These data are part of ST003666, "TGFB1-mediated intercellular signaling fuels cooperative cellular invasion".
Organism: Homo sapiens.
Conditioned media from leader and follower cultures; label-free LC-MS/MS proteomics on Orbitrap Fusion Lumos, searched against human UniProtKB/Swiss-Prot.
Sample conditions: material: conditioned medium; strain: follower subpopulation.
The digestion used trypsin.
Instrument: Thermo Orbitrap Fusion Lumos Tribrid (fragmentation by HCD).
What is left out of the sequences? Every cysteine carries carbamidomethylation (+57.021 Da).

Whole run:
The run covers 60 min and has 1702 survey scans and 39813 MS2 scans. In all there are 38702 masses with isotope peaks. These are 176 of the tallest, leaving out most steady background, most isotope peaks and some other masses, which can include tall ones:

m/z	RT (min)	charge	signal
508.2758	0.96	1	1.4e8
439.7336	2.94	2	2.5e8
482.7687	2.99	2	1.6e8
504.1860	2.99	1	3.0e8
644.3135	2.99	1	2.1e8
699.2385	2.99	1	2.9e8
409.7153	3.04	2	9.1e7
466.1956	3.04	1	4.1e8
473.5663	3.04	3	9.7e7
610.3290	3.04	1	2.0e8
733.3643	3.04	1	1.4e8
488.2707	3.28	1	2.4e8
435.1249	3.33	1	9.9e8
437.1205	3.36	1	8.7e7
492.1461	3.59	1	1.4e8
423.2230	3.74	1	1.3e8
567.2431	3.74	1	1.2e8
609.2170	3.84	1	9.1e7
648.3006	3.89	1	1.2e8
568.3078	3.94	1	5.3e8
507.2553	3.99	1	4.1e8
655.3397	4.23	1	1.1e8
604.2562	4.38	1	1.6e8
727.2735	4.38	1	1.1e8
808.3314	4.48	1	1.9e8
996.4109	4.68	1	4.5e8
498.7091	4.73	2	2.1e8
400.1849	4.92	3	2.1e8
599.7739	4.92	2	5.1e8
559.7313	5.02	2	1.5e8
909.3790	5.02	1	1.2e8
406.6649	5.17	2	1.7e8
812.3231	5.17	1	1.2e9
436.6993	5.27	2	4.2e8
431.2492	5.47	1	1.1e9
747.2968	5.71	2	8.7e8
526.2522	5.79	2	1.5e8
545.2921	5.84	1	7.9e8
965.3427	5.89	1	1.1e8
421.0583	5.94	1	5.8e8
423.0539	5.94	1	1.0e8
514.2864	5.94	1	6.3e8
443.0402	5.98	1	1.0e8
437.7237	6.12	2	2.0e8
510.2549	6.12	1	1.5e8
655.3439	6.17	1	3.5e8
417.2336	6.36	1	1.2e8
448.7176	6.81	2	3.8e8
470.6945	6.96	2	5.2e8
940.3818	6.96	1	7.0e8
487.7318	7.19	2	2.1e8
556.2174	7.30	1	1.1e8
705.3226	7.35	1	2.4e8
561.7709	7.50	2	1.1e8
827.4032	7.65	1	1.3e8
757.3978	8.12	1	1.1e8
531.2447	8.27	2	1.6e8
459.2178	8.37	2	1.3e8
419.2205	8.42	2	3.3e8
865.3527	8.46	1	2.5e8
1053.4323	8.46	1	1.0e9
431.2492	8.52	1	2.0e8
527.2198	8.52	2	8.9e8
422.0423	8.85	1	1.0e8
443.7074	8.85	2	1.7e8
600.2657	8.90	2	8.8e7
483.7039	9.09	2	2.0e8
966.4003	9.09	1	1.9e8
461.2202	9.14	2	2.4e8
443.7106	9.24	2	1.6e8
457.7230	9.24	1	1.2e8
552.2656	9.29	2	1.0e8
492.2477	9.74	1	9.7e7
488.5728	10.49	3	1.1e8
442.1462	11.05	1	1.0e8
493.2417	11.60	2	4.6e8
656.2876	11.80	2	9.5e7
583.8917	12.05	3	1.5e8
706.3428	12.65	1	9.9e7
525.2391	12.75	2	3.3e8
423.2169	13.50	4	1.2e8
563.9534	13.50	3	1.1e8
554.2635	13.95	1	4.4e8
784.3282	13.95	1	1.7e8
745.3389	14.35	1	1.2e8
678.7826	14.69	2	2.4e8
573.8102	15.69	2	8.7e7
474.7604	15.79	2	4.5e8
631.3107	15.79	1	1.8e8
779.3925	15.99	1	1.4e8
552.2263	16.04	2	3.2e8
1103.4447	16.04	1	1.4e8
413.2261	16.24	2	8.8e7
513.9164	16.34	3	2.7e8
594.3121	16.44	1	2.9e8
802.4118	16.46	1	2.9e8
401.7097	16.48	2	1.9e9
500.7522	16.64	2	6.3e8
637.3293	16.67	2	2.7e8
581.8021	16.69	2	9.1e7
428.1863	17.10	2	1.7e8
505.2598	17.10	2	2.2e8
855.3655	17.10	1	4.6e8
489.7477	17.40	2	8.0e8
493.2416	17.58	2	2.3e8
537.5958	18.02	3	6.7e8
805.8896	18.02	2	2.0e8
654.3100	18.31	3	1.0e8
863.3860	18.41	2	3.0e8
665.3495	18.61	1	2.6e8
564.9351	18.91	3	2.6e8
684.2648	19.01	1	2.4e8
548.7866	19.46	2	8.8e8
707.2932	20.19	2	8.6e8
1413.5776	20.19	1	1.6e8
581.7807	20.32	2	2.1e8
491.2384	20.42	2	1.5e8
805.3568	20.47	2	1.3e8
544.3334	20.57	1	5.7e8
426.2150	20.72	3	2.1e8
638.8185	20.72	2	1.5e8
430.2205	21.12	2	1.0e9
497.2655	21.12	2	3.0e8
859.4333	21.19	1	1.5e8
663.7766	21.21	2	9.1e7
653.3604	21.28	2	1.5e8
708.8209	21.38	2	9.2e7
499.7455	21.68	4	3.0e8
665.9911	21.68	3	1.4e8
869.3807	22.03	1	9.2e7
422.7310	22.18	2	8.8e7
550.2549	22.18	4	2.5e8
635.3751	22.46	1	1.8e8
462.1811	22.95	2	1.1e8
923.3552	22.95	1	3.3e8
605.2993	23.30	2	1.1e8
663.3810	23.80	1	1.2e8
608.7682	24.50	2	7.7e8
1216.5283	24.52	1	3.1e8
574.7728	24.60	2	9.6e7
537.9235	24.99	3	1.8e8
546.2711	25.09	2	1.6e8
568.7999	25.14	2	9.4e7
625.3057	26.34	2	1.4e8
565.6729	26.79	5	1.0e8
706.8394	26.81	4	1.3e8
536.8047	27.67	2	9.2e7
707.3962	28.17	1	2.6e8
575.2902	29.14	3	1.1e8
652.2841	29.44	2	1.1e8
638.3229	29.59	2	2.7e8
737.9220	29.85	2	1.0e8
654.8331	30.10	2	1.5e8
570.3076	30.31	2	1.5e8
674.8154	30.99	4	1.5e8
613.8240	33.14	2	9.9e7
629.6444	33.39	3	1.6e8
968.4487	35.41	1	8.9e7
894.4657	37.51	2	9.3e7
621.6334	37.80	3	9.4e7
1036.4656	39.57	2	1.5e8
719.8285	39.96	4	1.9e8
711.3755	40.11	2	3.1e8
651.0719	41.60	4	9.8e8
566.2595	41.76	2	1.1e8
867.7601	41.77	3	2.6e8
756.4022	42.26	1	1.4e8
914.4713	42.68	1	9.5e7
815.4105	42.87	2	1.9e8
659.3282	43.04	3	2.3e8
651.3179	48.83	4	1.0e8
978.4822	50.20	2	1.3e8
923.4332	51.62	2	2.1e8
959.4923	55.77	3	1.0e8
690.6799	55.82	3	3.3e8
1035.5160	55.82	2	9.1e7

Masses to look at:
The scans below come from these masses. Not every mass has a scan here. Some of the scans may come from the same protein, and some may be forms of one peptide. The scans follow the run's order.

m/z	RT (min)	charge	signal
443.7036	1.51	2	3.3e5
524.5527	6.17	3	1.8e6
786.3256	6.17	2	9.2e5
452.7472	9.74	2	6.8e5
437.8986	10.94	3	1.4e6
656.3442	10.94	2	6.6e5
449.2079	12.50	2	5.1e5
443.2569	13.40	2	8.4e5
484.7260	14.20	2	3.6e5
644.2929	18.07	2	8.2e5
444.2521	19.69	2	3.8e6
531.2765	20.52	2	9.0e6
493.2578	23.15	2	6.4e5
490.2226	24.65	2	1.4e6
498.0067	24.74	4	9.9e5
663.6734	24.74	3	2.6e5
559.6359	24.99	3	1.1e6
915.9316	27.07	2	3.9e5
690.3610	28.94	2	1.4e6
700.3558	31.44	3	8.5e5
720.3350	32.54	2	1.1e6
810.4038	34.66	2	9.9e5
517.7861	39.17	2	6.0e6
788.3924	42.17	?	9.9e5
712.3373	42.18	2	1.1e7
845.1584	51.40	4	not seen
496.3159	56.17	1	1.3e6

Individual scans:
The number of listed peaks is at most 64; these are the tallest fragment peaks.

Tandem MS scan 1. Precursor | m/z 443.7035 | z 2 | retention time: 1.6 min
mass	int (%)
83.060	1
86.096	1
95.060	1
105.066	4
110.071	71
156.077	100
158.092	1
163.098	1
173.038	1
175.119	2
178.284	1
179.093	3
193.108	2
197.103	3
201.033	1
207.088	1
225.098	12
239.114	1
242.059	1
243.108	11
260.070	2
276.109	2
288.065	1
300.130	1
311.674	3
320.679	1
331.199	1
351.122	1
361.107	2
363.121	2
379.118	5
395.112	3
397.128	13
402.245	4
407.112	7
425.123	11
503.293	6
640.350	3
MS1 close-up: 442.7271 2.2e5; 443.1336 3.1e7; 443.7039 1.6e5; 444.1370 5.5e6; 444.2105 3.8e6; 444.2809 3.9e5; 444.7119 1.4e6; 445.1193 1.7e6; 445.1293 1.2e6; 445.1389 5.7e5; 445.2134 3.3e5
Identified fragments: nothing assigned
Candidates: no confident match

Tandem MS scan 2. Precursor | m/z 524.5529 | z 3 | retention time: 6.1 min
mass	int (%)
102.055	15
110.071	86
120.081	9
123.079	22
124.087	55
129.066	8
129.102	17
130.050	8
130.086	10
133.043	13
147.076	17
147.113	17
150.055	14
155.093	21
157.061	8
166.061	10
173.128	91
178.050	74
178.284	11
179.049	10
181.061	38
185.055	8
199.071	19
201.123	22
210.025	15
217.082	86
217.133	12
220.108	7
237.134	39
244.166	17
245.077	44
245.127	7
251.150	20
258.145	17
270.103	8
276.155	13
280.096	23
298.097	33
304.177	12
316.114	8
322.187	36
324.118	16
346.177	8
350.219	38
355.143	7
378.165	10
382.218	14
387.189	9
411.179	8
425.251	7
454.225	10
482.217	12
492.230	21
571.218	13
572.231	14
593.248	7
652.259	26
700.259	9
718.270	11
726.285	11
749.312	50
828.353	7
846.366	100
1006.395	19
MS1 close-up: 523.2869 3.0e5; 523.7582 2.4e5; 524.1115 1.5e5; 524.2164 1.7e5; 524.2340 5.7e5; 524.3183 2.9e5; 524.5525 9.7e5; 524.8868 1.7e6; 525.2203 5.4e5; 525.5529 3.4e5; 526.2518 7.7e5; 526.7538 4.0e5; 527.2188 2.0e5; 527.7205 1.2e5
Identified fragments: imm. E 102.06; imm. H 110.07; y1-H2O 129.10; y1-NH3 130.09; imm. C(cam) 133.04; y1 147.11; a2 217.08; b2 245.08; y2-H2O 258.15; y2 276.16; b3 316.11; internal AIH 322.19; internal CPP 355.14; y3-H2O 387.19; internal IHC 411.18; internal AIHC 482.22; y4 492.23; internal PPCSE 571.22; y9^2 572.23; y5 652.26; internal PPCSEE 700.26; b6 726.29; y6 749.31; y7-H2O 828.35; y7 846.37; y8 1006.40
Candidates: {"DEAIHCPPCSEEK": "firm"}
From: Insulin-like growth factor-binding protein 4 (IGFBP4, P22692)

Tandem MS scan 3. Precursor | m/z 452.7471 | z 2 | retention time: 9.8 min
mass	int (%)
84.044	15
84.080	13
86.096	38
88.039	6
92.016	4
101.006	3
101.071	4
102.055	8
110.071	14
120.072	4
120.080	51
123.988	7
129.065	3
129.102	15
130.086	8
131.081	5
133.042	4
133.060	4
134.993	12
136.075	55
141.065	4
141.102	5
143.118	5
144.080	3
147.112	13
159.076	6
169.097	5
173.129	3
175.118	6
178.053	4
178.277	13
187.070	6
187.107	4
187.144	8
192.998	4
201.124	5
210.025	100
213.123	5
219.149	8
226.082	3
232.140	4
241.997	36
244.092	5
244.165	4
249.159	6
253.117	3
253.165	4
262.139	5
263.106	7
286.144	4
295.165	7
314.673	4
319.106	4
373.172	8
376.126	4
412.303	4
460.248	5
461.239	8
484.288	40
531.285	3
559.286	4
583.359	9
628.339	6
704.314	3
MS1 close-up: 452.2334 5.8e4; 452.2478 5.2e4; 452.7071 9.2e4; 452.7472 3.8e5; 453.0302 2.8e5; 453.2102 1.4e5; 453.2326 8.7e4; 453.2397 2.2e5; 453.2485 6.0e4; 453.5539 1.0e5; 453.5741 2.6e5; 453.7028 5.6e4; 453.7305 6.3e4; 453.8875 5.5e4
Identified fragments: imm. E-H2O 84.04; imm. L/I 86.10; imm. E 102.06; imm. Y 136.08; y1 175.12; y2 232.14; a2 249.16; y6^2 314.67; y4 460.25; y5 531.29; y6 628.34
Candidates: {"IYPAVEGR": "fair"}
From: 5'-nucleotidase (NT5E, P21589), if the peptide is right

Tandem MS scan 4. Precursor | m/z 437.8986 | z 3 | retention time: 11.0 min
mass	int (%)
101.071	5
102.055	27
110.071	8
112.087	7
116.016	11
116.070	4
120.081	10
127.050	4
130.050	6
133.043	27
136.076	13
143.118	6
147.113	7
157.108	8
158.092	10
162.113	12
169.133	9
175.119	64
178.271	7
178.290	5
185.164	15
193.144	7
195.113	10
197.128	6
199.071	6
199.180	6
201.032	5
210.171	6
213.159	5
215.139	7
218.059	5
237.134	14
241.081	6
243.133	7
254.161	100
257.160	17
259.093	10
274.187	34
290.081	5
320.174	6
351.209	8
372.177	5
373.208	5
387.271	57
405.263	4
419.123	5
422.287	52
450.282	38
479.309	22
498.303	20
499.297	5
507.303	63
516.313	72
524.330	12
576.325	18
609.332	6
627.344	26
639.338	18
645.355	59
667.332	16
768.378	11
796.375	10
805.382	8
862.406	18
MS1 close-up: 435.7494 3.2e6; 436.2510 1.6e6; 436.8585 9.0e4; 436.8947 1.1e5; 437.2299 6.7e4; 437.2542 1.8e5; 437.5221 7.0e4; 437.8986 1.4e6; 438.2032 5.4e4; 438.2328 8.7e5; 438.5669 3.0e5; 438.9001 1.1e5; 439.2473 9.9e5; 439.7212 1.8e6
Identified fragments: imm. E 102.06; imm. R-NH3 112.09; imm. C(cam) 133.04; y1-H2O 157.11; y1-NH3 158.09; internal PV-CO 169.13; y1 175.12; internal LV-CO 185.16; internal PP 195.11; internal PV 197.13; internal LV 213.16; internal EL-CO 215.14; internal GC 218.06; b2-NH3 237.13; internal EE-H2O 241.08; internal EL 243.13; b2 254.16; y2-NH3 257.16; internal EE 259.09; y2 274.19; internal CE 290.08; b3 351.21; internal EEL 372.18; y3 387.27; internal CEE 419.12; a4 422.29; b4 450.28; a5 479.31; y4-H2O 498.30; b5 507.30; y4 516.31; y5-H2O 627.34; a6 639.34; y5 645.36; b6 667.33; a7 768.38; b7 796.38; y6 805.38; y7 862.41
Candidates: {"RPPVGCEELVR": "firm"}
From: Insulin-like growth factor-binding protein 4 (IGFBP4, P22692)

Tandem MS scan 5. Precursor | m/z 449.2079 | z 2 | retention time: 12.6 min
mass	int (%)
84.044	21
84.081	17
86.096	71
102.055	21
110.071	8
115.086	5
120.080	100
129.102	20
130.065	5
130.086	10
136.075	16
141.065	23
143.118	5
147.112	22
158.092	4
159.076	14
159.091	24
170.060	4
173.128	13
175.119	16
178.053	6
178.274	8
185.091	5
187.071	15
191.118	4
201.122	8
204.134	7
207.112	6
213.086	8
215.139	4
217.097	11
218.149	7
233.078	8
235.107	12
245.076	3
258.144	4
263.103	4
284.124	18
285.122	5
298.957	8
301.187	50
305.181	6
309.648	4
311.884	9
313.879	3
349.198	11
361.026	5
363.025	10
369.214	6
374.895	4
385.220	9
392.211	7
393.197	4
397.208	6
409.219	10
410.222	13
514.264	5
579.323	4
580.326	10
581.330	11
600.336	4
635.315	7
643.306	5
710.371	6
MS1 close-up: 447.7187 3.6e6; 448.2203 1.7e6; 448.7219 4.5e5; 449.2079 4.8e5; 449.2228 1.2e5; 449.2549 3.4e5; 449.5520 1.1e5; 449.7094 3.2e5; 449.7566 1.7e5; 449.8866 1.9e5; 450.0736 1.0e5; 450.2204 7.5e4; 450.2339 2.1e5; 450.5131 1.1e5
Identified fragments: imm. K-NH3 84.08; imm. F 120.08; y1-H2O 129.10; y1-NH3 130.09; y1 147.11; imm. W 159.09; y2-NH3 201.12; y2 218.15; a2 235.11; b2 263.10; y3 305.18; y6-NH3^2 309.65; y4 392.21; y6 635.32
Candidates: {"FDWGSSAK": "fair"}
From: Lysosomal acid lipase/cholesteryl ester hydrolase (LIPA, P38571), if the peptide is right

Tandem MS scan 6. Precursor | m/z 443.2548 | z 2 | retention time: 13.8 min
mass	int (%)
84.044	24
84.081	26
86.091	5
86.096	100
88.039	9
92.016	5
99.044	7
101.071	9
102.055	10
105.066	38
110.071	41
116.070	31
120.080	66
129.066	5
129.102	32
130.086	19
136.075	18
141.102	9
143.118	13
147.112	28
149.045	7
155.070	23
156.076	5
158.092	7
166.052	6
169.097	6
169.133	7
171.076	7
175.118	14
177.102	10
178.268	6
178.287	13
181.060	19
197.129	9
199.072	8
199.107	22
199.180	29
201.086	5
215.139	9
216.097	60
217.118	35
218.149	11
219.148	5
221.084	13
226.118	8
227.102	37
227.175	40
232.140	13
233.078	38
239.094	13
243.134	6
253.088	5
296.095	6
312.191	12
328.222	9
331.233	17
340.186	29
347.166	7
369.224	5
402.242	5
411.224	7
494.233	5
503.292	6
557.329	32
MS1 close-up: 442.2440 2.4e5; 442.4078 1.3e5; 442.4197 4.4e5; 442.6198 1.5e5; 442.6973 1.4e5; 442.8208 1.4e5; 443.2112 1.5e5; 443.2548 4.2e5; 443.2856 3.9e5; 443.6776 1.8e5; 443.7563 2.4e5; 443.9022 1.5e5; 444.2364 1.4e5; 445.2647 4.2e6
Identified fragments: imm. E-H2O 84.04; imm. K-NH3 84.08; imm. L/I 86.10; imm. Q 101.07; imm. E 102.06; y1-H2O 129.10; y1-NH3 130.09; y1 147.11; b2-NH3 199.07; b2 216.10; y2 218.15; y3 331.23; internal IPE 340.19; internal PELA 411.22; y5 557.33
Candidates: {"SQIPELAK": "firm"}
From: Lysosomal acid lipase/cholesteryl ester hydrolase (LIPA, P38571)

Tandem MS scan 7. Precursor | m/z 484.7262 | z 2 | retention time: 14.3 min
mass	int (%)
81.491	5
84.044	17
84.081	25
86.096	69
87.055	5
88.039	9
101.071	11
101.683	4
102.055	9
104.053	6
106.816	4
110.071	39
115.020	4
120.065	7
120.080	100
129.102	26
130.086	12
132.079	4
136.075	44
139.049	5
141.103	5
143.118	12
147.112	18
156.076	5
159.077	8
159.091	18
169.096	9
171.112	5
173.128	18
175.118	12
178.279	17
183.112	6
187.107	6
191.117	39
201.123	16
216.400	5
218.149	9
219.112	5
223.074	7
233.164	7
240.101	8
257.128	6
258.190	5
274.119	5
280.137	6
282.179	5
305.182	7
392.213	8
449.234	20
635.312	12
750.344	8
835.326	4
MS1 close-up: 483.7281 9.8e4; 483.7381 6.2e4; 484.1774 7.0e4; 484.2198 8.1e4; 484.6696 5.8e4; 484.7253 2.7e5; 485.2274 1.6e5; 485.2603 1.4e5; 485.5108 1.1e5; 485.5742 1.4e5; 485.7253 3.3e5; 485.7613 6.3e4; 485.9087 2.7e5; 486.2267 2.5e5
Identified fragments: imm. K-NH3 84.08; imm. D 88.04; imm. F 120.08; y1-H2O 129.10; y1-NH3 130.09; y1 147.11; imm. W 159.09; a2 191.12; y2-NH3 201.12; y2 218.15; b2 219.11; y3 305.18; y4 392.21; y5 449.23; y6 635.31; y7 750.34
Candidates: {"AFDWGSSAK": "firm"}
From: Lysosomal acid lipase/cholesteryl ester hydrolase (LIPA, P38571)

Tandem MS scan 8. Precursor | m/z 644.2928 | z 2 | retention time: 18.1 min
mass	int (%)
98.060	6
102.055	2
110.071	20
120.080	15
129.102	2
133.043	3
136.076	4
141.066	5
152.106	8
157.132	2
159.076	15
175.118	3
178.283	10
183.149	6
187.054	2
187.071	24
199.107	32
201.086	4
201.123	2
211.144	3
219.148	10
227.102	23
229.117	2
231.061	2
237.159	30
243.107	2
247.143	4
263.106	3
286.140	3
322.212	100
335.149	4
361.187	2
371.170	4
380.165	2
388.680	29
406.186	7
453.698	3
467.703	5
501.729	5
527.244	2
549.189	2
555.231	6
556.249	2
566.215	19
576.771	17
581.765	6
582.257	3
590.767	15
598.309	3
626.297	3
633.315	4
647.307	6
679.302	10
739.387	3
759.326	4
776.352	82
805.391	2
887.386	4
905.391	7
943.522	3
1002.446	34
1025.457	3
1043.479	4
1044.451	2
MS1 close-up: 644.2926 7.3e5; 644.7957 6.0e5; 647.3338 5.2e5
Identified fragments: imm. E 102.06; imm. C(cam) 133.04; a2 159.08; y1 175.12; b2 187.07; b3 286.14; y2 335.15; y6-NH3^2 380.17; y6^2 388.68; y3 406.19; y8^2 501.73; y4-NH3 549.19; y4 566.22; y5 679.30; y6-NH3 759.33; y6 776.35; y7-H2O 887.39; y7 905.39; y8 1002.45
Candidates: {"GEVPEPLCACR": "firm"}
From: Kazal-type serine protease inhibitor domain-containing protein 1 (KAZALD1, Q96I82)

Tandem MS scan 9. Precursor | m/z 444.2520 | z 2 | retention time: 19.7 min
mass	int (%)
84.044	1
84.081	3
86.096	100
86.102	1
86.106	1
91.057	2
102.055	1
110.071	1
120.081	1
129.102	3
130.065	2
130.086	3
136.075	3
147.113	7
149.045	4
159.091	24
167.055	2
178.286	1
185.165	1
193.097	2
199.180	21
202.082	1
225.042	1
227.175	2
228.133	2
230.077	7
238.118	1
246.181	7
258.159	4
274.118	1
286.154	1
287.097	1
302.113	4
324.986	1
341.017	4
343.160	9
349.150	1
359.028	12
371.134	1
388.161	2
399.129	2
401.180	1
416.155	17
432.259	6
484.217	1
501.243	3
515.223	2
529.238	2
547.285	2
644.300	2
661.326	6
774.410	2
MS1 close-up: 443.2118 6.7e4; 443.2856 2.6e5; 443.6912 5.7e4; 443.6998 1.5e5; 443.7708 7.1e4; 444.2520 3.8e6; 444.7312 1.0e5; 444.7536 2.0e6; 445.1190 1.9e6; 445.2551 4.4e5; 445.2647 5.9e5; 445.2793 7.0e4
Identified fragments: imm. K-NH3 84.08; imm. L/I 86.10; y1-H2O 129.10; y1-NH3 130.09; y1 147.11; imm. W 159.09; a2 199.18; internal ND-CO 202.08; b2 227.18; internal IN 228.13; internal ND 230.08; y2 246.18; internal WV-CO 258.16; internal DW-CO 274.12; internal WV 286.15; internal DW 302.11; internal IND 343.16; internal DWV 401.18; internal NDW 416.16; y3 432.26; internal NDWV 515.22; internal INDW 529.24; y4 547.29; y5-NH3 644.30; y5 661.33; y6 774.41
Candidates: {"IINDWVK": "firm"}
From: Plasminogen activator inhibitor 1 (SERPINE1, P05121)

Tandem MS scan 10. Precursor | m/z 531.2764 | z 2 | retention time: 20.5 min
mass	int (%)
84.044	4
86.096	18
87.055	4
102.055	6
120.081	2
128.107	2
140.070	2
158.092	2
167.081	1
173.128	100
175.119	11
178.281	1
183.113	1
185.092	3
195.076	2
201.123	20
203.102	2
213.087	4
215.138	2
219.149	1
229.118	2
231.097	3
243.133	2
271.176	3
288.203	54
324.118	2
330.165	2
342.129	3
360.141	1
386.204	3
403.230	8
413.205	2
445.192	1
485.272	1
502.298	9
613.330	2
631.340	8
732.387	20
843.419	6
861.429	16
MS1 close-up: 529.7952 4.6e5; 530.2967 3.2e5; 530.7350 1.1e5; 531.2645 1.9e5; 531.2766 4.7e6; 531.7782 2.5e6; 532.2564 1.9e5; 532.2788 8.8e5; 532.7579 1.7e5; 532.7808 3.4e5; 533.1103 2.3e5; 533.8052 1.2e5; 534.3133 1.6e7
Identified fragments: imm. E-H2O 84.04; imm. L/I 86.10; imm. E 102.06; y1-NH3 158.09; a2 173.13; y1 175.12; b2-H2O 183.11; b2 201.12; internal ET-CO 203.10; internal ET-H2O 213.09; internal LE-CO 215.14; internal EV 229.12; internal ET 231.10; internal LE 243.13; y2-NH3 271.18; y2 288.20; b3 330.17; internal ETE-H2O 342.13; internal ETE 360.14; y3-NH3 386.20; y3 403.23; b4-H2O 413.21; internal TEVD 445.19; y4-NH3 485.27; y4 502.30; y5-H2O 613.33; y5 631.34; y6 732.39; y7-H2O 843.42; y7 861.43
Candidates: {"SLETEVDLR": "firm"}
From: Plasminogen activator inhibitor 1 (SERPINE1, P05121)

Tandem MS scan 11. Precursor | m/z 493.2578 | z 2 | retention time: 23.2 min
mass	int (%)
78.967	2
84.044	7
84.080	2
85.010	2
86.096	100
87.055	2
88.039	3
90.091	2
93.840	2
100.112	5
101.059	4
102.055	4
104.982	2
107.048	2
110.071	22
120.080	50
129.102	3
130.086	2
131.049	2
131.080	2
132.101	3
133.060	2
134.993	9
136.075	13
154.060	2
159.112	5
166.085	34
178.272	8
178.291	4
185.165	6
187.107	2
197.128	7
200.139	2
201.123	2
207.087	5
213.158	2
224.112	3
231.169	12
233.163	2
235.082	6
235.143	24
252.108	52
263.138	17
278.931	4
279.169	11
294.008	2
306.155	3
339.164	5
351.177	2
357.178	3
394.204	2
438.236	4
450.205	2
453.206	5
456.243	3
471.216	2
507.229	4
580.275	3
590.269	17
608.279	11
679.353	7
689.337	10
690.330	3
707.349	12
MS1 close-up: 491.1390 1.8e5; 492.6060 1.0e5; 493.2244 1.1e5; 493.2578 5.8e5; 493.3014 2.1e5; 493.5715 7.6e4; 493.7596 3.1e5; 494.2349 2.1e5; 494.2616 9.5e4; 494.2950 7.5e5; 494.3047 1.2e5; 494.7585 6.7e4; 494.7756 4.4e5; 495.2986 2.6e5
Identified fragments: imm. L/I 86.10; imm. N 87.06; imm. H 110.07; imm. F 120.08; y1 166.09; internal VL-CO 185.17; internal TV 201.12; internal VL 213.16; a2 224.11; b2-NH3 235.08; b2 252.11; y2 279.17; internal PTGT 357.18; b4 450.21; internal PTGTV 456.24; b5 507.23; b6-H2O 590.27; b6 608.28; a7 679.35; b7-H2O 689.34; b7 707.35
Candidates: {"HNPTGTVLF": "firm"}
From: Plasminogen activator inhibitor 1 (SERPINE1, P05121)

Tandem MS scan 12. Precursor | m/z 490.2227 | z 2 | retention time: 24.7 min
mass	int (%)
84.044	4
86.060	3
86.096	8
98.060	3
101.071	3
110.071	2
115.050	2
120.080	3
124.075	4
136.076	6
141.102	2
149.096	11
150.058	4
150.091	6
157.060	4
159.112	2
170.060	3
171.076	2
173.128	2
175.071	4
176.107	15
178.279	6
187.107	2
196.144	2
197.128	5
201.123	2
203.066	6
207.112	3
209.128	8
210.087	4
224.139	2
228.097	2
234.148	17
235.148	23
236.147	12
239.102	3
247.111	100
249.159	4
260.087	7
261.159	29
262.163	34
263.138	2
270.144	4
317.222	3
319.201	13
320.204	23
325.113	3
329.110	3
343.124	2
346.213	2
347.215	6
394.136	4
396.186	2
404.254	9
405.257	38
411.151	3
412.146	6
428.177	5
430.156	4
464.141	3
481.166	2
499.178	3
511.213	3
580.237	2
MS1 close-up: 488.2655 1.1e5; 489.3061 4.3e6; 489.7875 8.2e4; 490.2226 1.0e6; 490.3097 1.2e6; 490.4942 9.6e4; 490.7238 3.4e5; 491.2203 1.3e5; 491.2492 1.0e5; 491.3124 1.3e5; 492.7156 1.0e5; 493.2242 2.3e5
Identified fragments: y1 150.06; a2 175.07; b2 203.07; y2 247.11; b3 260.09; b4-H2O 329.11; b5-H2O 430.16
Candidates: {"SDGSTVSVPM": "speculative"}
From: Plasminogen activator inhibitor 1 (SERPINE1, P05121), if the peptide is right

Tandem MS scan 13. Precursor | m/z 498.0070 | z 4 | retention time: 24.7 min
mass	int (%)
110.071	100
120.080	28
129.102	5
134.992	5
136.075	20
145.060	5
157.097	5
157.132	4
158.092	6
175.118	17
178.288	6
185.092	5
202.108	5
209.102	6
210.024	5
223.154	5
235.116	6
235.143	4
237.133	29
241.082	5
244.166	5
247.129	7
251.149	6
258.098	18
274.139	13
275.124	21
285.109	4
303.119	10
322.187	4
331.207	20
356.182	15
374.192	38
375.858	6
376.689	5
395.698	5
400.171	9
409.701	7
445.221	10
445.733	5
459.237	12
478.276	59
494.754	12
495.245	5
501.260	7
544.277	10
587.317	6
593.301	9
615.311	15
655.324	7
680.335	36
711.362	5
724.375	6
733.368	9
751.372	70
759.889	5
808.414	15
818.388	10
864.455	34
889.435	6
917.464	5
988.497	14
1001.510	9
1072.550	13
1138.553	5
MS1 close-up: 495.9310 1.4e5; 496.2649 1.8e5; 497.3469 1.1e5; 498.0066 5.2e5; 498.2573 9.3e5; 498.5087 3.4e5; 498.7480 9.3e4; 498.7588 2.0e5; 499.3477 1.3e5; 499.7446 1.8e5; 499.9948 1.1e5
Identified fragments: imm. H 110.07; imm. F 120.08; internal GV-CO 129.10; imm. Y 136.08; internal GV 157.10; y1-NH3 158.09; y1 175.12; internal PS 185.09; internal AH 209.10; internal HL-CO 223.15; b2 237.13; internal HH-CO 247.13; internal HL 251.15; internal HH 275.12; internal AHL 322.19; y3 331.21; b3-H2O 356.18; b3 374.19; b10^3 375.86; b7^2 409.70; b8^2 459.24; y4 478.28; b9^2 494.75; y9^2 501.26; internal PPSYV 544.28; y5 593.30; internal PPSYVA 615.31; b6 655.32; y6 680.34; y13^2 711.36; y7-H2O 733.37; y7 751.37; y14^2 759.89; y15^2 808.41; b7 818.39; y8 864.46; b8 917.46; b9 988.50; y9 1001.51; y10 1072.55
Candidates: {"VHHPPSYVAHLASDFGVR": "firm"}
From: Plasminogen activator inhibitor 1 (SERPINE1, P05121)

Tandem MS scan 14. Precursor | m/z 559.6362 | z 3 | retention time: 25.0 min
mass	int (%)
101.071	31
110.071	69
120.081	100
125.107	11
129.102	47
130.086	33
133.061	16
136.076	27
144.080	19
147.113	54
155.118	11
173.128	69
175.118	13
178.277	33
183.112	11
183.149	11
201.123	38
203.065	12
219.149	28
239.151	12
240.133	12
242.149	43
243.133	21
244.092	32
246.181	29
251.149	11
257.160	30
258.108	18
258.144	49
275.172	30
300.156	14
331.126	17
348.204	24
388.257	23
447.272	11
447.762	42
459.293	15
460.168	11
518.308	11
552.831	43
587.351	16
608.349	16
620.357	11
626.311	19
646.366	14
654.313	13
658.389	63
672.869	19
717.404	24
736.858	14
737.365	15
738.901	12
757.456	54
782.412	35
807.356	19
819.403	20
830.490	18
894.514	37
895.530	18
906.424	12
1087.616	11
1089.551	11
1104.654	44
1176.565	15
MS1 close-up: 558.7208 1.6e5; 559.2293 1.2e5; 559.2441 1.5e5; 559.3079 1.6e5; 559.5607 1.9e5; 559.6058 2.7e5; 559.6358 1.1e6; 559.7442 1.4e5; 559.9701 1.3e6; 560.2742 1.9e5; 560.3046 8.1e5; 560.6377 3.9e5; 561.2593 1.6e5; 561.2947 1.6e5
Identified fragments: imm. Q 101.07; imm. H 110.07; y1-H2O 129.10; y1-NH3 130.09; y1 147.11; a2 173.13; b2-H2O 183.11; b2 201.12; internal SD 203.07; internal LQ 242.15; internal DQ 244.09; internal LH 251.15; y2-H2O 257.16; internal QE 258.11; y2-NH3 258.14; y2 275.17; internal SDQ 331.13; internal PLH 348.20; y3 388.26; internal PLHV 447.27; y8^2 447.76; y4 459.29; internal SDQE 460.17; internal PLHVA 518.31; y10^2 552.83; y5 587.35; y11-H2O^2 608.35; internal PLHVAQ 646.37; y6 658.39; y12-NH3^2 672.87; y13^2 738.90; y7 757.46; y14^2 782.41; y8 894.51; y10-NH3 1087.62; y10 1104.65
Candidates: {"LSDQEPLHVAQALQK": "firm"}
From: Plasminogen activator inhibitor 1 (SERPINE1, P05121)

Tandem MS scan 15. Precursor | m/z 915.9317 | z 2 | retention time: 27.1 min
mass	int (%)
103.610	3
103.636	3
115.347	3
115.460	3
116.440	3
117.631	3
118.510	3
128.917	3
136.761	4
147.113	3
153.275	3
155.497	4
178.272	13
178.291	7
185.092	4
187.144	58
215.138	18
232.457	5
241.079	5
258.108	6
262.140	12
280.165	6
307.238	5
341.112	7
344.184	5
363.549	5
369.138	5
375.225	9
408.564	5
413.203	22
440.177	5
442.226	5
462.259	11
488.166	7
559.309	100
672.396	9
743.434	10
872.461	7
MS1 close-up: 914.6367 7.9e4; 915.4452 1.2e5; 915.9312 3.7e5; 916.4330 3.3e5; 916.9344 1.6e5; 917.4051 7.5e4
Identified fragments: y1 147.11; internal PS 185.09; a2 187.14; b2 215.14; internal EQ 258.11; y2 262.14; b3 344.18; y3 375.23; internal PSLD 413.20; y4 462.26; internal ENDE 488.17; y5 559.31; y6 672.40; y7 743.43; y8 872.46
Candidates: {"TLENDEEQEALPSLDK": "firm"}
From: 5'-nucleotidase domain-containing protein 1 (NT5DC1, Q5TFE4)

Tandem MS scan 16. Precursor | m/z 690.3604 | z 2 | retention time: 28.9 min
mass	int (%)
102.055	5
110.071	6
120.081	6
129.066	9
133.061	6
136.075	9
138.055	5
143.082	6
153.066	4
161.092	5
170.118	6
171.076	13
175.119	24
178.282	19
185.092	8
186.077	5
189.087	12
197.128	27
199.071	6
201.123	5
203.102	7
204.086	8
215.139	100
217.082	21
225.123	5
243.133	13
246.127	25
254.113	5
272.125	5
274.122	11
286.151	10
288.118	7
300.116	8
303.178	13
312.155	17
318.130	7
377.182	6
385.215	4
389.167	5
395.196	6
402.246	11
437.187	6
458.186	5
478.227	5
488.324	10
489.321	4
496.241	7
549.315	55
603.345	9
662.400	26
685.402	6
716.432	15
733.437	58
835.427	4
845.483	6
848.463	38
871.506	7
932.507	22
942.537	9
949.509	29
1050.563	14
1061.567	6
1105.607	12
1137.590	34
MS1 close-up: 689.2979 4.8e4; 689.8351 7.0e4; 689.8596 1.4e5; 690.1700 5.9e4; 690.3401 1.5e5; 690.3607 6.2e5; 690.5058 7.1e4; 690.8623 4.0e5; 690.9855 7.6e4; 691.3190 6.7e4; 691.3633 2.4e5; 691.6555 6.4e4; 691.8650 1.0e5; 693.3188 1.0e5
Identified fragments: a1 102.06; imm. F 120.08; internal ST-CO 161.09; internal ST-H2O 171.08; y1 175.12; internal TT-H2O 185.09; internal ST 189.09; internal TD-H2O 199.07; internal IS 201.12; internal TT 203.10; a2 215.14; internal TD 217.08; b2-H2O 225.12; b2 243.13; y2-NH3 286.15; internal TDA 288.12; internal TTD-H2O 300.12; y2 303.18; b3-H2O 312.16; internal TTD 318.13; y3-NH3 385.22; internal TTDA 389.17; y3 402.25; y4 549.32; y5 662.40; y6 733.44; y7 848.46; y8 949.51; y9 1050.56; y10 1137.59
Candidates: {"EISTTDAIFVQR": "firm"}
From: Plasminogen activator inhibitor 1 (SERPINE1, P05121)

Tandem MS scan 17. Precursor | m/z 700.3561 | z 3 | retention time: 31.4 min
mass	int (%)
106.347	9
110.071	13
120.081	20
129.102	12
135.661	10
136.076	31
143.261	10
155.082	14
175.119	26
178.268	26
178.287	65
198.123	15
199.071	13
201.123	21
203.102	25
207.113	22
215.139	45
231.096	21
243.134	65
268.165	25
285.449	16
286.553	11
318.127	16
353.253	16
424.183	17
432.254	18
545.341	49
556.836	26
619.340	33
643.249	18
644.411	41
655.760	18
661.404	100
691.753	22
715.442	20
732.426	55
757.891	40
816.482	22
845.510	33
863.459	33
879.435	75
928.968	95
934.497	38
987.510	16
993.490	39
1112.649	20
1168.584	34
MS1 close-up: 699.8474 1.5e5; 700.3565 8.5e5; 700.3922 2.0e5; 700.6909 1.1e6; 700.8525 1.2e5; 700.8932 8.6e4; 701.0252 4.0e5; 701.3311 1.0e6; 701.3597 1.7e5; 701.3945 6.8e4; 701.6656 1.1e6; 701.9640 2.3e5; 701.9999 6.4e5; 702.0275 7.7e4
Identified fragments: y1 175.12; a2 215.14; b2 243.13; y4 432.25; y5 545.34; y6 644.41; y7 715.44; y8 816.48; y18^2 879.44; y19^2 928.97; y20^2 993.49
Candidates: {"IEVNESGTVASSSTAVIVSAR and a sodium ion in place of a proton (+21.982 Da), position not fixed by the fragments": "tentative"}
From: Plasminogen activator inhibitor 1 (SERPINE1, P05121), if the peptide is right

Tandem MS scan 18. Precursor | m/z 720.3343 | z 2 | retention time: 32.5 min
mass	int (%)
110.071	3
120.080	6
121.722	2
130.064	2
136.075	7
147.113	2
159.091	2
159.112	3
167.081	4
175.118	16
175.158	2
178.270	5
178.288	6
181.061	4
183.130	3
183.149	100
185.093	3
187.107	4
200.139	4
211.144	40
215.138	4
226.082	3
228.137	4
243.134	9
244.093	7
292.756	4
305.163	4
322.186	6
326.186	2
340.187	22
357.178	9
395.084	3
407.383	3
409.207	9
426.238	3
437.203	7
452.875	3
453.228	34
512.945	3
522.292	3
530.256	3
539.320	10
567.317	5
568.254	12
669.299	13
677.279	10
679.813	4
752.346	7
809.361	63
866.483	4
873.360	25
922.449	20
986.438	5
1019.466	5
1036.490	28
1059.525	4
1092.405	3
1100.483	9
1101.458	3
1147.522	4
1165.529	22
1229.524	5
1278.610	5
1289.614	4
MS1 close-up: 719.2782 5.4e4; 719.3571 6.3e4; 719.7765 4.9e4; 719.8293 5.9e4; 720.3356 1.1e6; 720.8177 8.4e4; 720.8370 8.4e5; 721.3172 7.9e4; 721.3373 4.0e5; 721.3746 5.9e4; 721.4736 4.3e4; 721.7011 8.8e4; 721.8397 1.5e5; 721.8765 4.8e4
Identified fragments: imm. F 120.08; y1 175.12; a2 183.15; b2 211.14; internal LE-CO 215.14; internal EN-H2O 226.08; internal LE 243.13; internal EN 244.09; y2-NH3 305.16; y2 322.19; b3 340.19; internal LEN 357.18; b4-NH3 437.20; y3 453.23; a5 539.32; b5 567.32; y4 568.25; y5 669.30; y7-CH4SO 809.36; y7 873.36; y8-CH4SO 922.45; y8 986.44; y9-CH4SO 1036.49; y9 1100.48; b10-NH3 1101.46; y10-CH4SO 1165.53; y10 1229.52; y11-CH4SO 1278.61
Candidates: {"PLENLGM(ox)TDMFR": "firm"}
From: Plasminogen activator inhibitor 1 (SERPINE1, P05121)

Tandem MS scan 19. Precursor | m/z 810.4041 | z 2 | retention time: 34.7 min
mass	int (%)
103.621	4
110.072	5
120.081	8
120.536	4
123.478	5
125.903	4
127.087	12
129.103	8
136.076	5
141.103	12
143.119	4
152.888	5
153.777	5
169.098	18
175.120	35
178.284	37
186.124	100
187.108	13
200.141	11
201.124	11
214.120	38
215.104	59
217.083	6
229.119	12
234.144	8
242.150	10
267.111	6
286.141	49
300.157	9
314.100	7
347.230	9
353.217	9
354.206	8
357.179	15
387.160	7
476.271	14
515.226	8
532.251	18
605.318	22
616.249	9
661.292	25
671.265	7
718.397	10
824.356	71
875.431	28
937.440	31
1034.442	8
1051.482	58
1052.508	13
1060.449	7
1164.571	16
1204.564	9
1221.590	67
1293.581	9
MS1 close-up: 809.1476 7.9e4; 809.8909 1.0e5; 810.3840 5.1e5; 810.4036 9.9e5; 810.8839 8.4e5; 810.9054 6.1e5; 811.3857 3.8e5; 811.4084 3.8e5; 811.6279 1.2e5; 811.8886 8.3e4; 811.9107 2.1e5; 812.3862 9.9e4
Identified fragments: imm. Y 136.08; y1 175.12; a2 187.11; b2 215.10; internal ALG 242.15; b3 286.14; internal DAL 300.16; internal DALG 357.18; y3-NH3 387.16; y4-NH3 515.23; y4 532.25; y5 661.29; y6 824.36; y7 937.44; y8 1051.48; y9 1164.57; y10-NH3 1204.56; y10 1221.59
Candidates: {"VDALGLNIYEQNDR": "firm"}
From: Moesin (MSN, P26038)

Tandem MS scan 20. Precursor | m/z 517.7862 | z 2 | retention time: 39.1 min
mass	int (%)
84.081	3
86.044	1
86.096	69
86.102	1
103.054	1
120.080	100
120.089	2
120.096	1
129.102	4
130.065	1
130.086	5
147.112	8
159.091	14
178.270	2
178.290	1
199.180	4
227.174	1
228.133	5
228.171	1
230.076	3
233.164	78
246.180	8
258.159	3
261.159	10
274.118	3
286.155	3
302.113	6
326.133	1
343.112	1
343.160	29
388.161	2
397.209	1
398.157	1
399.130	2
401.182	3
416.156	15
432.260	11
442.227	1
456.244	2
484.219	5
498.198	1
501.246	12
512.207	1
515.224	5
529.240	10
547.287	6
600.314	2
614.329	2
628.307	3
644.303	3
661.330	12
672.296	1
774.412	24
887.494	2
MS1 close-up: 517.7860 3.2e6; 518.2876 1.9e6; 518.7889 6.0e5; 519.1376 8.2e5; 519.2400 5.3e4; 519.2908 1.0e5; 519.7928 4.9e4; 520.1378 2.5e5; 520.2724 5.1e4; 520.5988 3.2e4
Relative to scan 9, the neutral mass is about 147.07 Da heavier. The peaks in common include scan 9's y1, y2, y3, y4, y5 and y6.
Identified fragments: imm. K-NH3 84.08; imm. L/I 86.10; imm. F 120.08; y1-H2O 129.10; y1-NH3 130.09; y1 147.11; imm. W 159.09; internal II-CO 199.18; internal II 227.17; internal IN 228.13; y2-H2O 228.17; internal ND 230.08; a2 233.16; y2 246.18; internal WV-CO 258.16; b2 261.16; internal DW-CO 274.12; internal WV 286.16; internal DW 302.11; internal IND 343.16; internal DWV 401.18; internal NDW 416.16; y3 432.26; internal IIND 456.24; internal NDWV 515.22; internal INDW 529.24; y4 547.29; y5-NH3 644.30; y5 661.33; y6 774.41; y7 887.49
Candidates: {"FIINDWVK": "firm"}
From: Plasminogen activator inhibitor 1 (SERPINE1, P05121)

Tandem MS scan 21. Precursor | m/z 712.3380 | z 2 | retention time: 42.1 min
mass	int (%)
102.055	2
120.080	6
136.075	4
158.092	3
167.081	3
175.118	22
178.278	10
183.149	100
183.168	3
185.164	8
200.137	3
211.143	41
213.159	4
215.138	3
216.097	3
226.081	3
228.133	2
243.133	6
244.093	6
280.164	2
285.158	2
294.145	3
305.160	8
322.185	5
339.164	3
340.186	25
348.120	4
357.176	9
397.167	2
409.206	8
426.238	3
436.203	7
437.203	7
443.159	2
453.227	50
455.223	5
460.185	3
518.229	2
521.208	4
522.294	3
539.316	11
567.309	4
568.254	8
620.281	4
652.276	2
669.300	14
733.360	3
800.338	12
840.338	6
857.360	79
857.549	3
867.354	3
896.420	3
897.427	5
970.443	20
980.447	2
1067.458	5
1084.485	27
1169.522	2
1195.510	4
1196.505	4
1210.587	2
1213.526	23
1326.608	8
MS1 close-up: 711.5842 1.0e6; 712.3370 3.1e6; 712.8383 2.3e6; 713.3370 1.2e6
Against scan 18, the neutral mass is about 15.99 Da lighter. The peaks in common include that scan's b2, b3, b5, y1, y2, y3, y4 and y5. Shifted by that mass: that scan's y7 to 857.36, y8 to 970.44, y9 to 1084.49, y10 to 1213.53.
Identified fragments: imm. E 102.06; imm. F 120.08; y1-NH3 158.09; y1 175.12; a2 183.15; internal NL-CO 200.14; b2 211.14; internal LE-CO 215.14; internal EN-CO 216.10; internal EN-H2O 226.08; internal NL 228.13; internal LE 243.13; internal EN 244.09; y2-NH3 305.16; y2 322.19; internal LEN-H2O 339.16; b3 340.19; internal MTD 348.12; internal LEN 357.18; y3-NH3 436.20; b4-NH3 437.20; y3 453.23; a5 539.32; b5 567.31; y4 568.25; y5-NH3 652.28; y5 669.30; y6 800.34; y7-NH3 840.34; y7 857.36; y8 970.44; y9-NH3 1067.46; y9 1084.49; y10-H2O 1195.51; y10-NH3 1196.51; y10 1213.53; y11 1326.61
Candidates: {"PLENLGMTDMFR": "firm"}
From: Plasminogen activator inhibitor 1 (SERPINE1, P05121)

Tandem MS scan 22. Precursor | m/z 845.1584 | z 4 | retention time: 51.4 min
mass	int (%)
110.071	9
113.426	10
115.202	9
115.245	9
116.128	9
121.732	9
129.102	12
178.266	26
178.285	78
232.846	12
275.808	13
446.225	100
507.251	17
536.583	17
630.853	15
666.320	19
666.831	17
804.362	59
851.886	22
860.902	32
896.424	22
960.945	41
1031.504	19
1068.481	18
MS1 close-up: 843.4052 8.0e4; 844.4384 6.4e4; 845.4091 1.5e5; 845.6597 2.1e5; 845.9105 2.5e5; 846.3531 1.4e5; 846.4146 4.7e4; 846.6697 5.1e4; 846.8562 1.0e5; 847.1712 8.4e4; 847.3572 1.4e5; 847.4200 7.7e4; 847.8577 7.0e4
Identified fragments: imm. H 110.07; y1-H2O 129.10; y4 446.23; y9-H2O^2 507.25; b12^2 666.32; b14^2 804.36; b15^2 860.90; b16^2 896.42; b17^2 960.95; y9 1031.50
Candidates: {"PLHTLMHGQGVCM(ox)ELAEIEAIQESLQPSDK": "tentative", "PLHTLM(ox)HGQGVCMELAEIEAIQESLQPSDK": "speculative"}
Positional isomers that this scan does not fully resolve.
From: Insulin-like growth factor-binding protein 4 (IGFBP4, P22692), if the peptide is right

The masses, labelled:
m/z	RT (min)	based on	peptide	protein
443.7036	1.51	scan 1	no label	-
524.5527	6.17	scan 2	DEAIHCPPCSEEK	IGFBP4
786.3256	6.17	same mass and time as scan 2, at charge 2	DEAIHCPPCSEEK	IGFBP4
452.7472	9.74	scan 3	IYPAVEGR (uncertain)	NT5E, if the peptide is right
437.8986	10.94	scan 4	RPPVGCEELVR	IGFBP4
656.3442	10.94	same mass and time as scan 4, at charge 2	RPPVGCEELVR	IGFBP4
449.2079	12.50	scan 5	FDWGSSAK (uncertain)	LIPA, if the peptide is right
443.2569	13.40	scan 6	SQIPELAK	LIPA
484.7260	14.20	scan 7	AFDWGSSAK	LIPA
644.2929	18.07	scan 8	GEVPEPLCACR	KAZALD1
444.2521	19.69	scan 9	IINDWVK	SERPINE1
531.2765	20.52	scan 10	SLETEVDLR	SERPINE1
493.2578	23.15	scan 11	HNPTGTVLF	SERPINE1
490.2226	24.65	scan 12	SDGSTVSVPM (only a guess)	SERPINE1, if the peptide is right
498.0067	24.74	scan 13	VHHPPSYVAHLASDFGVR	SERPINE1
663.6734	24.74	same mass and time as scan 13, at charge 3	VHHPPSYVAHLASDFGVR	SERPINE1
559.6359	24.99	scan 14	LSDQEPLHVAQALQK	SERPINE1
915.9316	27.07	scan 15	TLENDEEQEALPSLDK	NT5DC1
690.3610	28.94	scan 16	EISTTDAIFVQR	SERPINE1
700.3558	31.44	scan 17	IEVNESGTVASSSTAVIVSAR + a sodium ion in place of a proton (+21.982 Da) (site open) (only a guess)	SERPINE1, if the peptide is right
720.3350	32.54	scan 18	PLENLGM(ox)TDMFR	SERPINE1
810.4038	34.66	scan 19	VDALGLNIYEQNDR	MSN
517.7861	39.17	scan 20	FIINDWVK	SERPINE1
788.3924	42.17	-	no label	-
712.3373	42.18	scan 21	PLENLGMTDMFR	SERPINE1
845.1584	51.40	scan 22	PLHTLMHGQGVCM(ox)ELAEIEAIQESLQPSDK (only a guess)	IGFBP4, if the peptide is right
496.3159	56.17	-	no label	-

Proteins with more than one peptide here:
- Scans 2 and 4: 2 peptides of Insulin-like growth factor-binding protein 4 (IGFBP4, P22692). These scans cover residues 22-34 and 39-49 of its 258 residues. Scan 22 may belong here too.
- Scans 6 and 7: 2 peptides of Lysosomal acid lipase/cholesteryl ester hydrolase (LIPA, P38571). These scans cover residues 185-192 and 307-315 of its 399 residues. Scan 5 may belong here too.
- Scans 9, 10, 11, 13, 14, 16, 18, 20 and 21: 8 peptides of Plasminogen activator inhibitor 1 (SERPINE1, P05121). These scans cover residues 24-41, 113-124, 157-164, 302-310, 312-323, 332-346 and 387-395 of its 402 residues. Scans 12 and 17 may belong here too.